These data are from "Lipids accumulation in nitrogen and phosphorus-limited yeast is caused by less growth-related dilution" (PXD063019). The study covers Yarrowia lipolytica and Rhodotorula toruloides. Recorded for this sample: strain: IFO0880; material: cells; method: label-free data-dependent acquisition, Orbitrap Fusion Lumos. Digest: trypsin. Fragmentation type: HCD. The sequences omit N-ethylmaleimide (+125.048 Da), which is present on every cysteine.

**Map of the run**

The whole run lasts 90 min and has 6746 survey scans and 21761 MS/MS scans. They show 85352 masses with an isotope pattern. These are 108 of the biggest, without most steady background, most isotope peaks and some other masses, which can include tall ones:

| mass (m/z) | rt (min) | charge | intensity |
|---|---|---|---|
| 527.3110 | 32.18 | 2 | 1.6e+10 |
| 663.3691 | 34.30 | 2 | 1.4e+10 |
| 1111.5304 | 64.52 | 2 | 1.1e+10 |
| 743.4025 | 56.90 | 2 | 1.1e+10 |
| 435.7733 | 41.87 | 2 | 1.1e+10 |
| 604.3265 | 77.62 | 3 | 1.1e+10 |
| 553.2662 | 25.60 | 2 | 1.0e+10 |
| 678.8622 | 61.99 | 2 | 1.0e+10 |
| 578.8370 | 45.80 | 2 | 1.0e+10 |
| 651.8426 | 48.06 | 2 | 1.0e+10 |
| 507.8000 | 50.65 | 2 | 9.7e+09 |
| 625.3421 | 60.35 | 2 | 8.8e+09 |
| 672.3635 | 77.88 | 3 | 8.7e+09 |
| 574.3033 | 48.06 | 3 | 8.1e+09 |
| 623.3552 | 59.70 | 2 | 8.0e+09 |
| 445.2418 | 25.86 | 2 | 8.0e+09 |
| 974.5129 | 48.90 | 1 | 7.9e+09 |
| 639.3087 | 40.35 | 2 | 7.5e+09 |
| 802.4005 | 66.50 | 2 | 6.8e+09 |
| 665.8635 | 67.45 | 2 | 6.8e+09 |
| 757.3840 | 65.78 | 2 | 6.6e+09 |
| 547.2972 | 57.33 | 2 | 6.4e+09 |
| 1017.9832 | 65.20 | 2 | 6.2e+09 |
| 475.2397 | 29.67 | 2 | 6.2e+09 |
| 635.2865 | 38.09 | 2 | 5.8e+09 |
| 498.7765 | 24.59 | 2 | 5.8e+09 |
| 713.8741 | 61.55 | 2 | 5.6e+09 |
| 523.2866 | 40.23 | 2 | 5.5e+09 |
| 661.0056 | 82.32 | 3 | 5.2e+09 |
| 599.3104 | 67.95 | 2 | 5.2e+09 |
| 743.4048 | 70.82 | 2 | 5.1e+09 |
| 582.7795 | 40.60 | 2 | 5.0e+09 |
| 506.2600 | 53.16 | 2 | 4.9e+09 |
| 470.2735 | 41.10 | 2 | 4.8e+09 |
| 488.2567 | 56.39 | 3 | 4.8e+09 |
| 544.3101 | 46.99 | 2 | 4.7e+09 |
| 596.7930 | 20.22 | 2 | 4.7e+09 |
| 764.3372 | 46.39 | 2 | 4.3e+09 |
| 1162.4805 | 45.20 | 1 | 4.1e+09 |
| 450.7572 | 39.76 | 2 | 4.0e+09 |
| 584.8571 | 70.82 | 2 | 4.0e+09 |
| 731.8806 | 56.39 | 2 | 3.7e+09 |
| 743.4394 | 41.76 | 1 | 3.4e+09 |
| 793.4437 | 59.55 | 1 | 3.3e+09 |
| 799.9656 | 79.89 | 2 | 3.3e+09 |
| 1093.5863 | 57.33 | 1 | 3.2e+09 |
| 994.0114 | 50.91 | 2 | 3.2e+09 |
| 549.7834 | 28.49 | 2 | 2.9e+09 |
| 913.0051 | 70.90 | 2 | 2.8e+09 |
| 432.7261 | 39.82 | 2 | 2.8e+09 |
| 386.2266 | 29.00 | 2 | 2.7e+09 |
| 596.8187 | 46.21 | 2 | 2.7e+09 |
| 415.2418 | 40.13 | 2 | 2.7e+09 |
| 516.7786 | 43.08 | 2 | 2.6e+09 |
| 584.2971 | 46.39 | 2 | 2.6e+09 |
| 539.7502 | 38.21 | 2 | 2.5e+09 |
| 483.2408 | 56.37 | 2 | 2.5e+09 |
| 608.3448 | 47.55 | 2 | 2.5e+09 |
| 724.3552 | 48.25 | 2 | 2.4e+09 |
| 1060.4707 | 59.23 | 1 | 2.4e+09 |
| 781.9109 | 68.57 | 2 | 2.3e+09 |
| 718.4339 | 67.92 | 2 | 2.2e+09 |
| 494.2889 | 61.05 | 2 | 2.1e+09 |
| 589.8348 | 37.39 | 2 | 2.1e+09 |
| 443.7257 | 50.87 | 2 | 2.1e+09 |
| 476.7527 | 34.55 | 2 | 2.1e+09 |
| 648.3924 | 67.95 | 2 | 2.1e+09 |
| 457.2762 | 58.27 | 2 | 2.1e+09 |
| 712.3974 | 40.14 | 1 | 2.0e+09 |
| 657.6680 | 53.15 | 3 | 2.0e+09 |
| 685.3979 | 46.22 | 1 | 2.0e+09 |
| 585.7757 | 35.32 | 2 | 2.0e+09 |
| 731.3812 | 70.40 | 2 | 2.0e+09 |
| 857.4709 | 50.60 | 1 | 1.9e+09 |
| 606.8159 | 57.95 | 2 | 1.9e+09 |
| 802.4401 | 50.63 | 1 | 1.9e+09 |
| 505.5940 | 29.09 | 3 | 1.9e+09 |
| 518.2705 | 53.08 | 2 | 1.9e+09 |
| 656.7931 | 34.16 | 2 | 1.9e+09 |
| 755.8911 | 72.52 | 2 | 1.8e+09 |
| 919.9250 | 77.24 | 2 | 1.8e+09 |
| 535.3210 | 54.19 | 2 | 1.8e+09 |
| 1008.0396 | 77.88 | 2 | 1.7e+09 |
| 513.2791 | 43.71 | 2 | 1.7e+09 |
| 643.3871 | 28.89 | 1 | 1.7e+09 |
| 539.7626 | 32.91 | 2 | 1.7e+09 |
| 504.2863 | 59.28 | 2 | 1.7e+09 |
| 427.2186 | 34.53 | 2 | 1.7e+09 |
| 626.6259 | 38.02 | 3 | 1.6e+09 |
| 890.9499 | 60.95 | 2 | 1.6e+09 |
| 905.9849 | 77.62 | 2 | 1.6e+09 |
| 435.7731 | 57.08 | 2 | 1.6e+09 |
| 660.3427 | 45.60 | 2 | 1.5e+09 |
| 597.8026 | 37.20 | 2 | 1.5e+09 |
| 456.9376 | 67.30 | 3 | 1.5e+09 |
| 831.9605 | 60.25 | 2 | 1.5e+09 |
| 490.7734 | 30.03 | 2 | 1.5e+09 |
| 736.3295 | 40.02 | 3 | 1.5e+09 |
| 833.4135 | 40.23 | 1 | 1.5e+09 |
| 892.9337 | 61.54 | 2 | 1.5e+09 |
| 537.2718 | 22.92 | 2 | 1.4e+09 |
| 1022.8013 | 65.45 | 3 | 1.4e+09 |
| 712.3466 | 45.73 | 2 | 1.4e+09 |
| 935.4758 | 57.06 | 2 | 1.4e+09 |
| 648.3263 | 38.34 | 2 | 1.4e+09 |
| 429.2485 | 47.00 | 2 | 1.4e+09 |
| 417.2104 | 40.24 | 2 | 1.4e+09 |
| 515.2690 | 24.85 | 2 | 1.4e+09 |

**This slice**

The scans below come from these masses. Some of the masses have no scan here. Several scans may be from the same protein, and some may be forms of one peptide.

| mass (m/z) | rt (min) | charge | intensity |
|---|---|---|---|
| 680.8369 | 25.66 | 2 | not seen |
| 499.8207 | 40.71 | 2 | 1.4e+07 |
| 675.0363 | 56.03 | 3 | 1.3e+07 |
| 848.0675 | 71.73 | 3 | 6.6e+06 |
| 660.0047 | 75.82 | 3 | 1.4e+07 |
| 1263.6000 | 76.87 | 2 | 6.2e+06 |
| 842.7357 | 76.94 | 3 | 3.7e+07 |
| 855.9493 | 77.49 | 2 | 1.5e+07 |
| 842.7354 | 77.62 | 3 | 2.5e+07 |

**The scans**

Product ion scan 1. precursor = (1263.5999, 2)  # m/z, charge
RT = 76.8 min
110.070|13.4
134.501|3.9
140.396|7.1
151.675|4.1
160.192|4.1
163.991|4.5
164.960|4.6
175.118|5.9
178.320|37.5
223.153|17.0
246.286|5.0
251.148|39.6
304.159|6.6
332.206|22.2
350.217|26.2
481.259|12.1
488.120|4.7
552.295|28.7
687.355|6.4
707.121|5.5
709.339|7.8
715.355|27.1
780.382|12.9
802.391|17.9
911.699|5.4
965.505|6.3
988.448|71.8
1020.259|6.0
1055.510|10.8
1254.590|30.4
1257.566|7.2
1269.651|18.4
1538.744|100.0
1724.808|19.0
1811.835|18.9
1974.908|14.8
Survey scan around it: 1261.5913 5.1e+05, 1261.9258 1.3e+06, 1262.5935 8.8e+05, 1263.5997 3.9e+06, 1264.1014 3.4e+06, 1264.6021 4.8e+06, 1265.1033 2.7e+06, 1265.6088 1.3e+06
Best match: HLVMAYSGEPGDTIQFAEYIER
Confidence: almost certain, 99%
Runners-up: none found
Annotation: y1 at 175.118 | y2 at 304.159 | y5 at 709.339 | y6 at 780.382 | y8 at 1055.510 | y10 at 1269.651 | y13 at 1538.744 | y15 at 1724.808 | y16 at 1811.835 | y17 at 1974.908 | b2 at 251.148 | b3 at 350.217 | b4 at 481.259 | b5 at 552.295 | b6 at 715.355 | b7 at 802.391 | b9 at 988.448 | b12 at 1257.566 | b3-H2O at 332.206 | a2 at 223.153 | precursor-H2O^2+ at 1254.590 | immonium H at 110.070

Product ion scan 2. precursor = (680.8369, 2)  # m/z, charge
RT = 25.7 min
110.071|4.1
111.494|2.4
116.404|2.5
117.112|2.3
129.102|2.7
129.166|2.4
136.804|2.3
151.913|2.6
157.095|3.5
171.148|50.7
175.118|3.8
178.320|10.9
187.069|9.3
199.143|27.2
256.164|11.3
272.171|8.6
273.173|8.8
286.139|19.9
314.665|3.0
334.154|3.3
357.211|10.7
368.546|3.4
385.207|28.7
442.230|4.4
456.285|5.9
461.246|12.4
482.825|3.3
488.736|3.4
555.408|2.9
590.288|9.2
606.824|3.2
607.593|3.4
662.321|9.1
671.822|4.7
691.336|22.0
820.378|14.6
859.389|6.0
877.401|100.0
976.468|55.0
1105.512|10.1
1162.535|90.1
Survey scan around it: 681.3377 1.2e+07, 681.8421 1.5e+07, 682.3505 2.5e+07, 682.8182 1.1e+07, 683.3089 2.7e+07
Best match: VVGEVGETEGASAR
Confidence: almost certain, 99%
Runners-up: none found
Annotation: y1 at 175.118 | y5 at 461.246 | y6 at 590.288 | y7 at 691.336 | y8 at 820.378 | y9 at 877.401 | y10 at 976.468 | y10^2+ at 488.736 | y11 at 1105.512 | y12 at 1162.535 | b2 at 199.143 | b3 at 256.164 | b4 at 385.207 | y9-H2O at 859.389 | a2 at 171.148 | a4 at 357.211 | internal VG-CO at 129.102 | internal VG at 157.095 | internal GE at 187.069 | internal VGE at 286.139

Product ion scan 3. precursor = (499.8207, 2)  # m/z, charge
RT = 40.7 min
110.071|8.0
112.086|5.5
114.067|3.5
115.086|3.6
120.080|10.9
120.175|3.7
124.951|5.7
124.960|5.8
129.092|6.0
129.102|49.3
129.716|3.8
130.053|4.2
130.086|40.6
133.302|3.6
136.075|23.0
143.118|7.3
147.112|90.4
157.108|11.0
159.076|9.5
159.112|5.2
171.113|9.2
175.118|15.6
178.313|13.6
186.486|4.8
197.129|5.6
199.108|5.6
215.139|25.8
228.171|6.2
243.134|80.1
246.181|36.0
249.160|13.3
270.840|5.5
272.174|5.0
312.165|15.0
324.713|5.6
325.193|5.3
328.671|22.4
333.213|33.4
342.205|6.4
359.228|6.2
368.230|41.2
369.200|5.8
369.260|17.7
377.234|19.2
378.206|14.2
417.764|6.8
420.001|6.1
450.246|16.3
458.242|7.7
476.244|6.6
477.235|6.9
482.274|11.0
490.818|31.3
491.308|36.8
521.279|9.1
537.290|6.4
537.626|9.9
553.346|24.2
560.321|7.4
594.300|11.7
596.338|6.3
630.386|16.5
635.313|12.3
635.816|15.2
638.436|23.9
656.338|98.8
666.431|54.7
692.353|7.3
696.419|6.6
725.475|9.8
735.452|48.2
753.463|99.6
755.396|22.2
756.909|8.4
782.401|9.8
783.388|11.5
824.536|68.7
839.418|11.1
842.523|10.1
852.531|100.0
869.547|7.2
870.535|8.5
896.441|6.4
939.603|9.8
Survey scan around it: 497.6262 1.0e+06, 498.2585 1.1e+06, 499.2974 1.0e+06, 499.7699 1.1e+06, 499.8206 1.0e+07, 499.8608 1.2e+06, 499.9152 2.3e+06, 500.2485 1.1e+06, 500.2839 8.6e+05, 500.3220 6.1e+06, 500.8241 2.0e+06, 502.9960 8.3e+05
Best match: RVLPSISVK
Confidence: almost certain, 99%
Runners-up: none found
Annotation: y1 at 147.112 | y2 at 246.181 | y3 at 333.213 | y6 at 630.386 | b3 at 369.260 | b5 at 553.346 | b6 at 666.431 | b7 at 753.463 | b7^2+ at 377.234 | b8 at 852.531 | y1-H2O at 129.102 | y1-NH3 at 130.086 | y2-H2O at 228.171 | y4-NH3^2+ at 215.139 | b6-H2O^2+ at 324.713 | b7-H2O at 735.452 | b7-H2O^2+ at 368.230 | b8-H2O^2+ at 417.764 | a6 at 638.436 | a8 at 824.536 | precursor-H2O^2+ at 490.818 | precursor-NH3^2+ at 491.308 | immonium R-NH3 at 112.086

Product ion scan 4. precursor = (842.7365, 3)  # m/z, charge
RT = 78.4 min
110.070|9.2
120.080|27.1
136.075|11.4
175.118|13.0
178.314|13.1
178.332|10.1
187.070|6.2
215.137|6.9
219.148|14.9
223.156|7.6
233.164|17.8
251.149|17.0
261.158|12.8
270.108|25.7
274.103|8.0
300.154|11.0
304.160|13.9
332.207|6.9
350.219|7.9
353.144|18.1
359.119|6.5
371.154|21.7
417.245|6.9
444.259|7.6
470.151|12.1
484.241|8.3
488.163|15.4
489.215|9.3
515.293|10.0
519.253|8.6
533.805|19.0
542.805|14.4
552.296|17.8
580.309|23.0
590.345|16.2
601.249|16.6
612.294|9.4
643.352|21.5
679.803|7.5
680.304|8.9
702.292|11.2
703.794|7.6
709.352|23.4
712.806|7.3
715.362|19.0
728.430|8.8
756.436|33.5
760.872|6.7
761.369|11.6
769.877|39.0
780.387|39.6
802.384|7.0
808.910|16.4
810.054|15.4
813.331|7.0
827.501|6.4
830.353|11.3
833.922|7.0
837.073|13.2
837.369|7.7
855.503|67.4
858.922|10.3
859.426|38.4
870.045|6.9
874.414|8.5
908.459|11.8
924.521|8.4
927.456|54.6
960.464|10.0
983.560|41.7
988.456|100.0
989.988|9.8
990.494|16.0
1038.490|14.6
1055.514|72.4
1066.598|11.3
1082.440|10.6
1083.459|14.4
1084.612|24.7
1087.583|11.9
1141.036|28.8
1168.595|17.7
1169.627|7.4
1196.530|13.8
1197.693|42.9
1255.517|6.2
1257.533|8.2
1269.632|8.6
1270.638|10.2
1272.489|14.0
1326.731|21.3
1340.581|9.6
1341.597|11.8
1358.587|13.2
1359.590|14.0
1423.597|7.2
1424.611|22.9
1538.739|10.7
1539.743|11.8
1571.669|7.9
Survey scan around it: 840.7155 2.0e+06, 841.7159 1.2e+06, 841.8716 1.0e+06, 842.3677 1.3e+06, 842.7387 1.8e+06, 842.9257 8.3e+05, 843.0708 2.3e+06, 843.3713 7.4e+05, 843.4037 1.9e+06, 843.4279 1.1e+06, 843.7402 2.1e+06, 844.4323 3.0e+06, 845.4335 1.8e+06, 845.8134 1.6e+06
Same neutral mass as scan 1, in a different charge state, but 2 min later. Shared peaks include scan 1's b9, y1, y2, y5, y6, y8, y10 and y13.
Best match: HLVMAYSGEPGDTIQFAEYIER
Confidence: almost certain, 99%
Runners-up: none found
Annotation: y1 at 175.118 | y2 at 304.160 | y3 at 417.245 | y4 at 580.309 | y5 at 709.352 | y6 at 780.387 | y7 at 927.456 | y8 at 1055.514 | y9 at 1168.595 | y10 at 1269.632 | y13 at 1538.739 | y13^2+ at 769.877 | b2 at 251.149 | b3 at 350.219 | b5 at 552.296 | b6 at 715.362 | b7 at 802.384 | b8 at 859.426 | b9 at 988.456 | b12 at 1257.533 | b13 at 1358.587 | b13^2+ at 679.803 | y8-NH3 at 1038.490 | y8-H2O^2+ at 519.253 | y13-H2O^2+ at 760.872 | y13-NH3^2+ at 761.369 | b3-H2O at 332.207 | b13-H2O at 1340.581 | a2 at 223.156 | a9 at 960.464 | precursor-NH3^3+ at 837.073 | internal GE at 187.070 | internal TI at 215.137 | internal PGD at 270.108 | internal SGE at 274.103 | internal SGEP at 371.154 | internal PGDTI at 484.241 | internal PGDTIQ at 612.294 | immonium H at 110.070 | immonium F at 120.080 | immonium Y at 136.075 | b13^2+ 13C at 680.304 | y10 13C at 1270.638 | b13 13C at 1359.590 | y13 13C at 1539.743

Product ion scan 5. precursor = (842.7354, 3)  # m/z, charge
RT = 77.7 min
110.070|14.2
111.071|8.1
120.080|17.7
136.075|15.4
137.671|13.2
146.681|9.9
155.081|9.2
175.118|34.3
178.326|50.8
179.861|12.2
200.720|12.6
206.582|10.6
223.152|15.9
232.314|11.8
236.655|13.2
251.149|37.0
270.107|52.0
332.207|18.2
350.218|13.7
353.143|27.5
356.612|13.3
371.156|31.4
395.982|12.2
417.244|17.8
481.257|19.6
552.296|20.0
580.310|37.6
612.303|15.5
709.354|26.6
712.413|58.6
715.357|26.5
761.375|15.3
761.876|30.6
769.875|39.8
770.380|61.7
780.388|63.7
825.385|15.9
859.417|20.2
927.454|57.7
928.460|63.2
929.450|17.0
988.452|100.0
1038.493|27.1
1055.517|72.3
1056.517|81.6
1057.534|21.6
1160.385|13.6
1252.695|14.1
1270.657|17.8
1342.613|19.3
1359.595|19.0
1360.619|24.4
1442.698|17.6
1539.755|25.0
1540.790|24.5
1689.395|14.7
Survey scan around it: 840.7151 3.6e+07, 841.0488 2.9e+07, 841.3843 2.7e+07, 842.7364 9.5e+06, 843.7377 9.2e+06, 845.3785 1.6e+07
Same neutral mass as scan 1, in a different charge state. Recurring here: scan 1's b4, b5, b6, b9, y1, y5, y6 and y8.
Best match: HLVMAYSGEPGDTIQFAEYIER
Confidence: almost certain, 99%
Runners-up: none found
Annotation: y1 at 175.118 | y3 at 417.244 | y4 at 580.310 | y5 at 709.354 | y6 at 780.388 | y7 at 927.454 | y8 at 1055.517 | y13^2+ at 769.875 | b2 at 251.149 | b3 at 350.218 | b4 at 481.257 | b5 at 552.296 | b6 at 715.357 | b8 at 859.417 | b9 at 988.452 | y8-NH3 at 1038.493 | y14-H2O^2+ at 825.385 | b3-H2O at 332.207 | a2 at 223.152 | internal PG at 155.081 | internal PGD at 270.107 | internal SGEP at 371.156 | immonium H at 110.070 | immonium F at 120.080 | immonium Y at 136.075 | y13^2+ 13C at 770.380 | y7 13C at 928.460 | y8 13C at 1056.517

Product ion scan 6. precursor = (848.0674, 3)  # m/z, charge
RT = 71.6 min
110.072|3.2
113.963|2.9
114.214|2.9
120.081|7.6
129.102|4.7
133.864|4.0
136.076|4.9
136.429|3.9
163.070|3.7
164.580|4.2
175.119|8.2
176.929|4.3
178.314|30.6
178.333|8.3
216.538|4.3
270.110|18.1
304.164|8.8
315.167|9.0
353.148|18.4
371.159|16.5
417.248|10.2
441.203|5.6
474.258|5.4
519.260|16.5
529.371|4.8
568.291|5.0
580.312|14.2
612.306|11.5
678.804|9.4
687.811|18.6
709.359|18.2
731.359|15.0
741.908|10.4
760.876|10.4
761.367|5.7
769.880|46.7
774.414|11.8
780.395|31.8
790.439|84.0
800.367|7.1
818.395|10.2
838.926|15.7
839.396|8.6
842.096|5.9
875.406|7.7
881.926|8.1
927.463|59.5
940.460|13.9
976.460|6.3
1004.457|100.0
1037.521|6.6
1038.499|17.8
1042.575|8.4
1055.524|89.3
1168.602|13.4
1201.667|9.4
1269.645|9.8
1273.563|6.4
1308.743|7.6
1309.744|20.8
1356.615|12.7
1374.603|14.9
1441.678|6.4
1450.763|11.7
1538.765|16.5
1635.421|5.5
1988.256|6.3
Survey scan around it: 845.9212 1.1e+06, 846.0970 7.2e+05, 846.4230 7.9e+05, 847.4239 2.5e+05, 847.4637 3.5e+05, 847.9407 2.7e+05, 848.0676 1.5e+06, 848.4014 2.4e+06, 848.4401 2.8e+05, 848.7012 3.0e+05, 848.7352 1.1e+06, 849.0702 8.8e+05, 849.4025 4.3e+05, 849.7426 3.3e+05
Against scan 4, this peptide measures about 15.99 Da heavier. Shared peaks include that scan's y5, y6, y7, y8, y9, y10, y13 and y13^2+. Shifted by that mass: scan 4's b5 to 568.291, b6 to 731.359, b7 to 818.395, b8 to 875.406, b9 to 1004.457.
Best match: HLVM[+15.9949]AYSGEPGDTIQFAEYIER
Confidence: almost certain, 99%
Runners-up: none found
Annotation: y1 at 175.119 | y2 at 304.164 | y3 at 417.248 | y4 at 580.312 | y5 at 709.359 | y6 at 780.395 | y7 at 927.463 | y8 at 1055.524 | y9 at 1168.602 | y10 at 1269.645 | y12 at 1441.678 | y13 at 1538.765 | y13^2+ at 769.880 | b5 at 568.291 | b6 at 731.359 | b7 at 818.395 | b8 at 875.406 | b9 at 1004.457 | b12 at 1273.563 | b13 at 1374.603 | b13^2+ at 687.811 | b16^2+ at 881.926 | y8-H2O at 1037.521 | y8-NH3 at 1038.499 | y8-H2O^2+ at 519.260 | y13-H2O^2+ at 760.876 | y13-NH3^2+ at 761.367 | b7-H2O at 800.367 | b9-CH4SO at 940.460 | b13-H2O at 1356.615 | b13-H2O^2+ at 678.804 | a9 at 976.460 | internal PGD at 270.110 | internal SGEP at 371.159 | internal PGDTIQ at 612.306 | immonium H at 110.072 | immonium F at 120.081 | immonium Y at 136.076

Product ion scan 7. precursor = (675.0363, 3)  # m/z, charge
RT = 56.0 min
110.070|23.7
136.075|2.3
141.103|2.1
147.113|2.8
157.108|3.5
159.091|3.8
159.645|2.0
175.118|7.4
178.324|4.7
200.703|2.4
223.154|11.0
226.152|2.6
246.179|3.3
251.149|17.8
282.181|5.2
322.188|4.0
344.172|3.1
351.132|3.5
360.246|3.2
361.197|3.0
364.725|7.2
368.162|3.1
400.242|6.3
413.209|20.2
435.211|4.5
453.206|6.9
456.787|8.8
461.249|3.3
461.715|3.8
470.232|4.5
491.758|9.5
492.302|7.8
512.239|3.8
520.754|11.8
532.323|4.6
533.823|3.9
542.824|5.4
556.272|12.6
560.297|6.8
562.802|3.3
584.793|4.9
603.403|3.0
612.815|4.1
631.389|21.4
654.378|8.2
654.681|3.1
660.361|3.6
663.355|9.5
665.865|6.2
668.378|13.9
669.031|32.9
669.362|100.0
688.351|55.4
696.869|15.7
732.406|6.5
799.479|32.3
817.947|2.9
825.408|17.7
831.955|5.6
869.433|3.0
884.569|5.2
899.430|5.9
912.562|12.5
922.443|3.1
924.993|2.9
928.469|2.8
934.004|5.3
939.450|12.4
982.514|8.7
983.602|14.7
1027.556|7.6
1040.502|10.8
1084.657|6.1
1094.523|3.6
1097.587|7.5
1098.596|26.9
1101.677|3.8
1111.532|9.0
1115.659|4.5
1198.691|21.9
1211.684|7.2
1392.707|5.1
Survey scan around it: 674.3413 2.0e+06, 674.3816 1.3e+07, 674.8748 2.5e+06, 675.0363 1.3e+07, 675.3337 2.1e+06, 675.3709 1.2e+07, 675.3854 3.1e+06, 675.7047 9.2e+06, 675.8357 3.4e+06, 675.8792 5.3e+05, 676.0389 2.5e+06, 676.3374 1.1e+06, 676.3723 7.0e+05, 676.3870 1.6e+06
Best match: RYVLVPALATNHGAAQWR
Confidence: almost certain, 99%
Runners-up: none found
Annotation: y1 at 175.118 | y2 at 361.197 | y4 at 560.297 | y6 at 688.351 | y7 at 825.408 | y7^2+ at 413.209 | y8 at 939.450 | y8^2+ at 470.232 | y9 at 1040.502 | y9^2+ at 520.754 | y10 at 1111.532 | y10^2+ at 556.272 | y11^2+ at 612.815 | y13 at 1392.707 | y17^2+ at 934.004 | b4 at 532.323 | b5 at 631.389 | b6^2+ at 364.725 | b7 at 799.479 | b7^2+ at 400.242 | b8 at 912.562 | b8^2+ at 456.787 | b9 at 983.602 | b9^2+ at 492.302 | b10 at 1084.657 | b10^2+ at 542.824 | b11 at 1198.691 | b12^2+ at 668.378 | b14^2+ at 732.406 | b16^2+ at 831.955 | b17^2+ at 924.993 | y1-H2O at 157.108 | y2-NH3 at 344.172 | y8-NH3^2+ at 461.715 | y9-NH3^2+ at 512.239 | y10-NH3 at 1094.523 | b10-H2O^2+ at 533.823 | a8 at 884.569 | precursor-H2O^3+ at 669.031 | precursor-NH3^3+ at 669.362 | internal PAL at 282.181 | immonium H at 110.070 | immonium Y at 136.075 | immonium W at 159.091

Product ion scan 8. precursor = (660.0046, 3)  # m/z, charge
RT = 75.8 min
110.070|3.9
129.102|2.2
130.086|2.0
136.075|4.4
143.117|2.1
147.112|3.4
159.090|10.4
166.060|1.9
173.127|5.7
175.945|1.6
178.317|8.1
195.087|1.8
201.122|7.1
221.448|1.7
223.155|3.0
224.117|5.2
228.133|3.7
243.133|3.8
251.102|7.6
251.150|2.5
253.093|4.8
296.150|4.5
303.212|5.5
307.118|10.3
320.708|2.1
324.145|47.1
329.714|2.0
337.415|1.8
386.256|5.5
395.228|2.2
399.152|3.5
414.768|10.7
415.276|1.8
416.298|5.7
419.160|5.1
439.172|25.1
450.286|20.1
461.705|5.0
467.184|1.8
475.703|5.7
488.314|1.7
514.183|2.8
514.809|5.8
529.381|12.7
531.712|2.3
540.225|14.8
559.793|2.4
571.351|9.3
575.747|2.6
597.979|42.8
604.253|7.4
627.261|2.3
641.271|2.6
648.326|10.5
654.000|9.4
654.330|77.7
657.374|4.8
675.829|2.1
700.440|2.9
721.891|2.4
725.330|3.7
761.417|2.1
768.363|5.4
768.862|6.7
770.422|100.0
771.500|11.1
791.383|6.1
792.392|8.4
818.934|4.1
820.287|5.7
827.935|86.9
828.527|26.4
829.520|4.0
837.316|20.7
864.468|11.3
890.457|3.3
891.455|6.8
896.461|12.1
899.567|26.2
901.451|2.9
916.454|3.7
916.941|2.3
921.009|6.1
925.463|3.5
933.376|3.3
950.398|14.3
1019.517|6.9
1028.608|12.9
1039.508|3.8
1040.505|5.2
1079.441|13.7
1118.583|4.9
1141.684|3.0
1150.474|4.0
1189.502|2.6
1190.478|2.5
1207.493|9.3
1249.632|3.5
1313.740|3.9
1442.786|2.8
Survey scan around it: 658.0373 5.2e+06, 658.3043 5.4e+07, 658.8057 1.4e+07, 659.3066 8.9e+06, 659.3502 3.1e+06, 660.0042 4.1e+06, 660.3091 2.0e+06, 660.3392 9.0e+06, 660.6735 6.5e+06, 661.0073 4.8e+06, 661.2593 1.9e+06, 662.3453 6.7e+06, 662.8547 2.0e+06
Best match: WHDPEGDLEAGLELLRK
Confidence: almost certain, 99%
Runners-up: none found
Annotation: y1 at 147.112 | y2 at 303.212 | y3 at 416.298 | y4 at 529.381 | y5^2+ at 329.714 | y6 at 771.500 | y6^2+ at 386.256 | y7 at 828.527 | y7^2+ at 414.768 | y8 at 899.567 | y8^2+ at 450.286 | y9 at 1028.608 | y9^2+ at 514.809 | y10 at 1141.684 | y10^2+ at 571.351 | y12 at 1313.740 | y12^2+ at 657.374 | y13 at 1442.786 | y13^2+ at 721.891 | y14^2+ at 770.422 | y15^2+ at 827.935 | y16^2+ at 896.461 | y16^3+ at 597.979 | b2 at 324.145 | b3 at 439.172 | b7 at 837.316 | b7^2+ at 419.160 | b8 at 950.398 | b8^2+ at 475.703 | b9 at 1079.441 | b9^2+ at 540.225 | b10 at 1150.474 | b10^2+ at 575.747 | b11 at 1207.493 | b11^2+ at 604.253 | b16^2+ at 916.454 | y1-H2O at 129.102 | y1-NH3 at 130.086 | y5-H2O^2+ at 320.708 | y14-H2O^2+ at 761.417 | y15-H2O^2+ at 818.934 | b11-H2O at 1189.502 | a2 at 296.150 | precursor-H2O^3+ at 654.000 | precursor-NH3^3+ at 654.330 | internal LE at 243.133 | internal HD at 253.093 | internal DPEG at 399.152 | immonium H at 110.070 | immonium W at 159.090

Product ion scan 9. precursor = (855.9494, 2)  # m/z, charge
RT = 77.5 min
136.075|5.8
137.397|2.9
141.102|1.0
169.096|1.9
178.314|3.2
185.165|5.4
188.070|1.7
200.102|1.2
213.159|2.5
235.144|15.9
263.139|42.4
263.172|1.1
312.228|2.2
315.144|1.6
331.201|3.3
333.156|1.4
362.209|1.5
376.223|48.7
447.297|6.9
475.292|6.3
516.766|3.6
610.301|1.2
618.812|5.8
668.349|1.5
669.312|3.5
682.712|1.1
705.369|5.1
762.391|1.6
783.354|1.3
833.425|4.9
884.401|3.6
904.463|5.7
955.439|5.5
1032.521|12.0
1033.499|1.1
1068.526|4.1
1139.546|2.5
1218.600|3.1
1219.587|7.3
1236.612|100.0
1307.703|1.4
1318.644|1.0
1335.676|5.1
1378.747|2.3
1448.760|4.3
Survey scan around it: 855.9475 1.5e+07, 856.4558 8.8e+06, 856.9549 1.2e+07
Best match: YVLVPALATNHGAAQW
Confidence: almost certain, 99%
Runners-up: none found
Annotation: y2 at 333.156 | y6 at 669.312 | y7 at 783.354 | y8 at 884.401 | y9 at 955.439 | y10 at 1068.526 | y12 at 1236.612 | y12^2+ at 618.812 | y13 at 1335.676 | y13^2+ at 668.349 | y14 at 1448.760 | b2 at 263.139 | b3 at 376.223 | b4 at 475.292 | b13 at 1307.703 | b14 at 1378.747 | y2-H2O at 315.144 | y12-H2O at 1218.600 | y12-NH3 at 1219.587 | y12-NH3^2+ at 610.301 | y13-NH3 at 1318.644 | a2 at 235.144 | a4 at 447.297 | internal PA-CO at 141.102 | internal PA at 169.096 | internal VL-CO at 185.165 | internal AQ at 200.102 | internal VL at 213.159 | internal VLV at 312.228 | immonium Y at 136.075

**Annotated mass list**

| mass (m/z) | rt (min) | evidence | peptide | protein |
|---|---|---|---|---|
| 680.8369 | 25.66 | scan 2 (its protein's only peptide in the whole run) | VVGEVGETEGASAR | Sorting nexin MVP1 (A0A0K3CR68) (rests on one peptide) |
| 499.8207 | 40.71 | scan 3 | RVLPSISVK | DNA-directed RNA polymerase subunit (A0A0K3CE40) |
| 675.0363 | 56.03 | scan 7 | RYVLVPALATNHGAAQWR | DNA-directed RNA polymerase subunit (A0A0K3CE40) |
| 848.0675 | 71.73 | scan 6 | HLVM[+15.9949]AYSGEPGDTIQFAEYIER | Proteasome subunit beta (A0A511KHY0) |
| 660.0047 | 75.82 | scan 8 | WHDPEGDLEAGLELLRK | Proteasome subunit beta (A0A511KHY0) |
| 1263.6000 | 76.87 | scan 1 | HLVMAYSGEPGDTIQFAEYIER | Proteasome subunit beta (A0A511KHY0) |
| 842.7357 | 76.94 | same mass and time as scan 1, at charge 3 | HLVMAYSGEPGDTIQFAEYIER | Proteasome subunit beta (A0A511KHY0) |
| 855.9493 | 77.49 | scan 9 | YVLVPALATNHGAAQW | DNA-directed RNA polymerase subunit (A0A0K3CE40) |
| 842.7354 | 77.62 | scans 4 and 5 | HLVMAYSGEPGDTIQFAEYIER | Proteasome subunit beta (A0A511KHY0) |

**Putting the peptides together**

- Scans 1, 4, 5, 6 and 8: 2 peptides of Proteasome subunit beta (Rt10032_c09g3994, A0A511KHY0). These scans cover residues 41-62 and 147-163 of its 230 residues.
- Scans 3, 7 and 9: 3 peptides of DNA-directed RNA polymerase subunit (FGENESH: predicted gene_5.196, A0A0K3CE40). These scans cover residues 164-181 and 1610-1618 of its 1804 residues.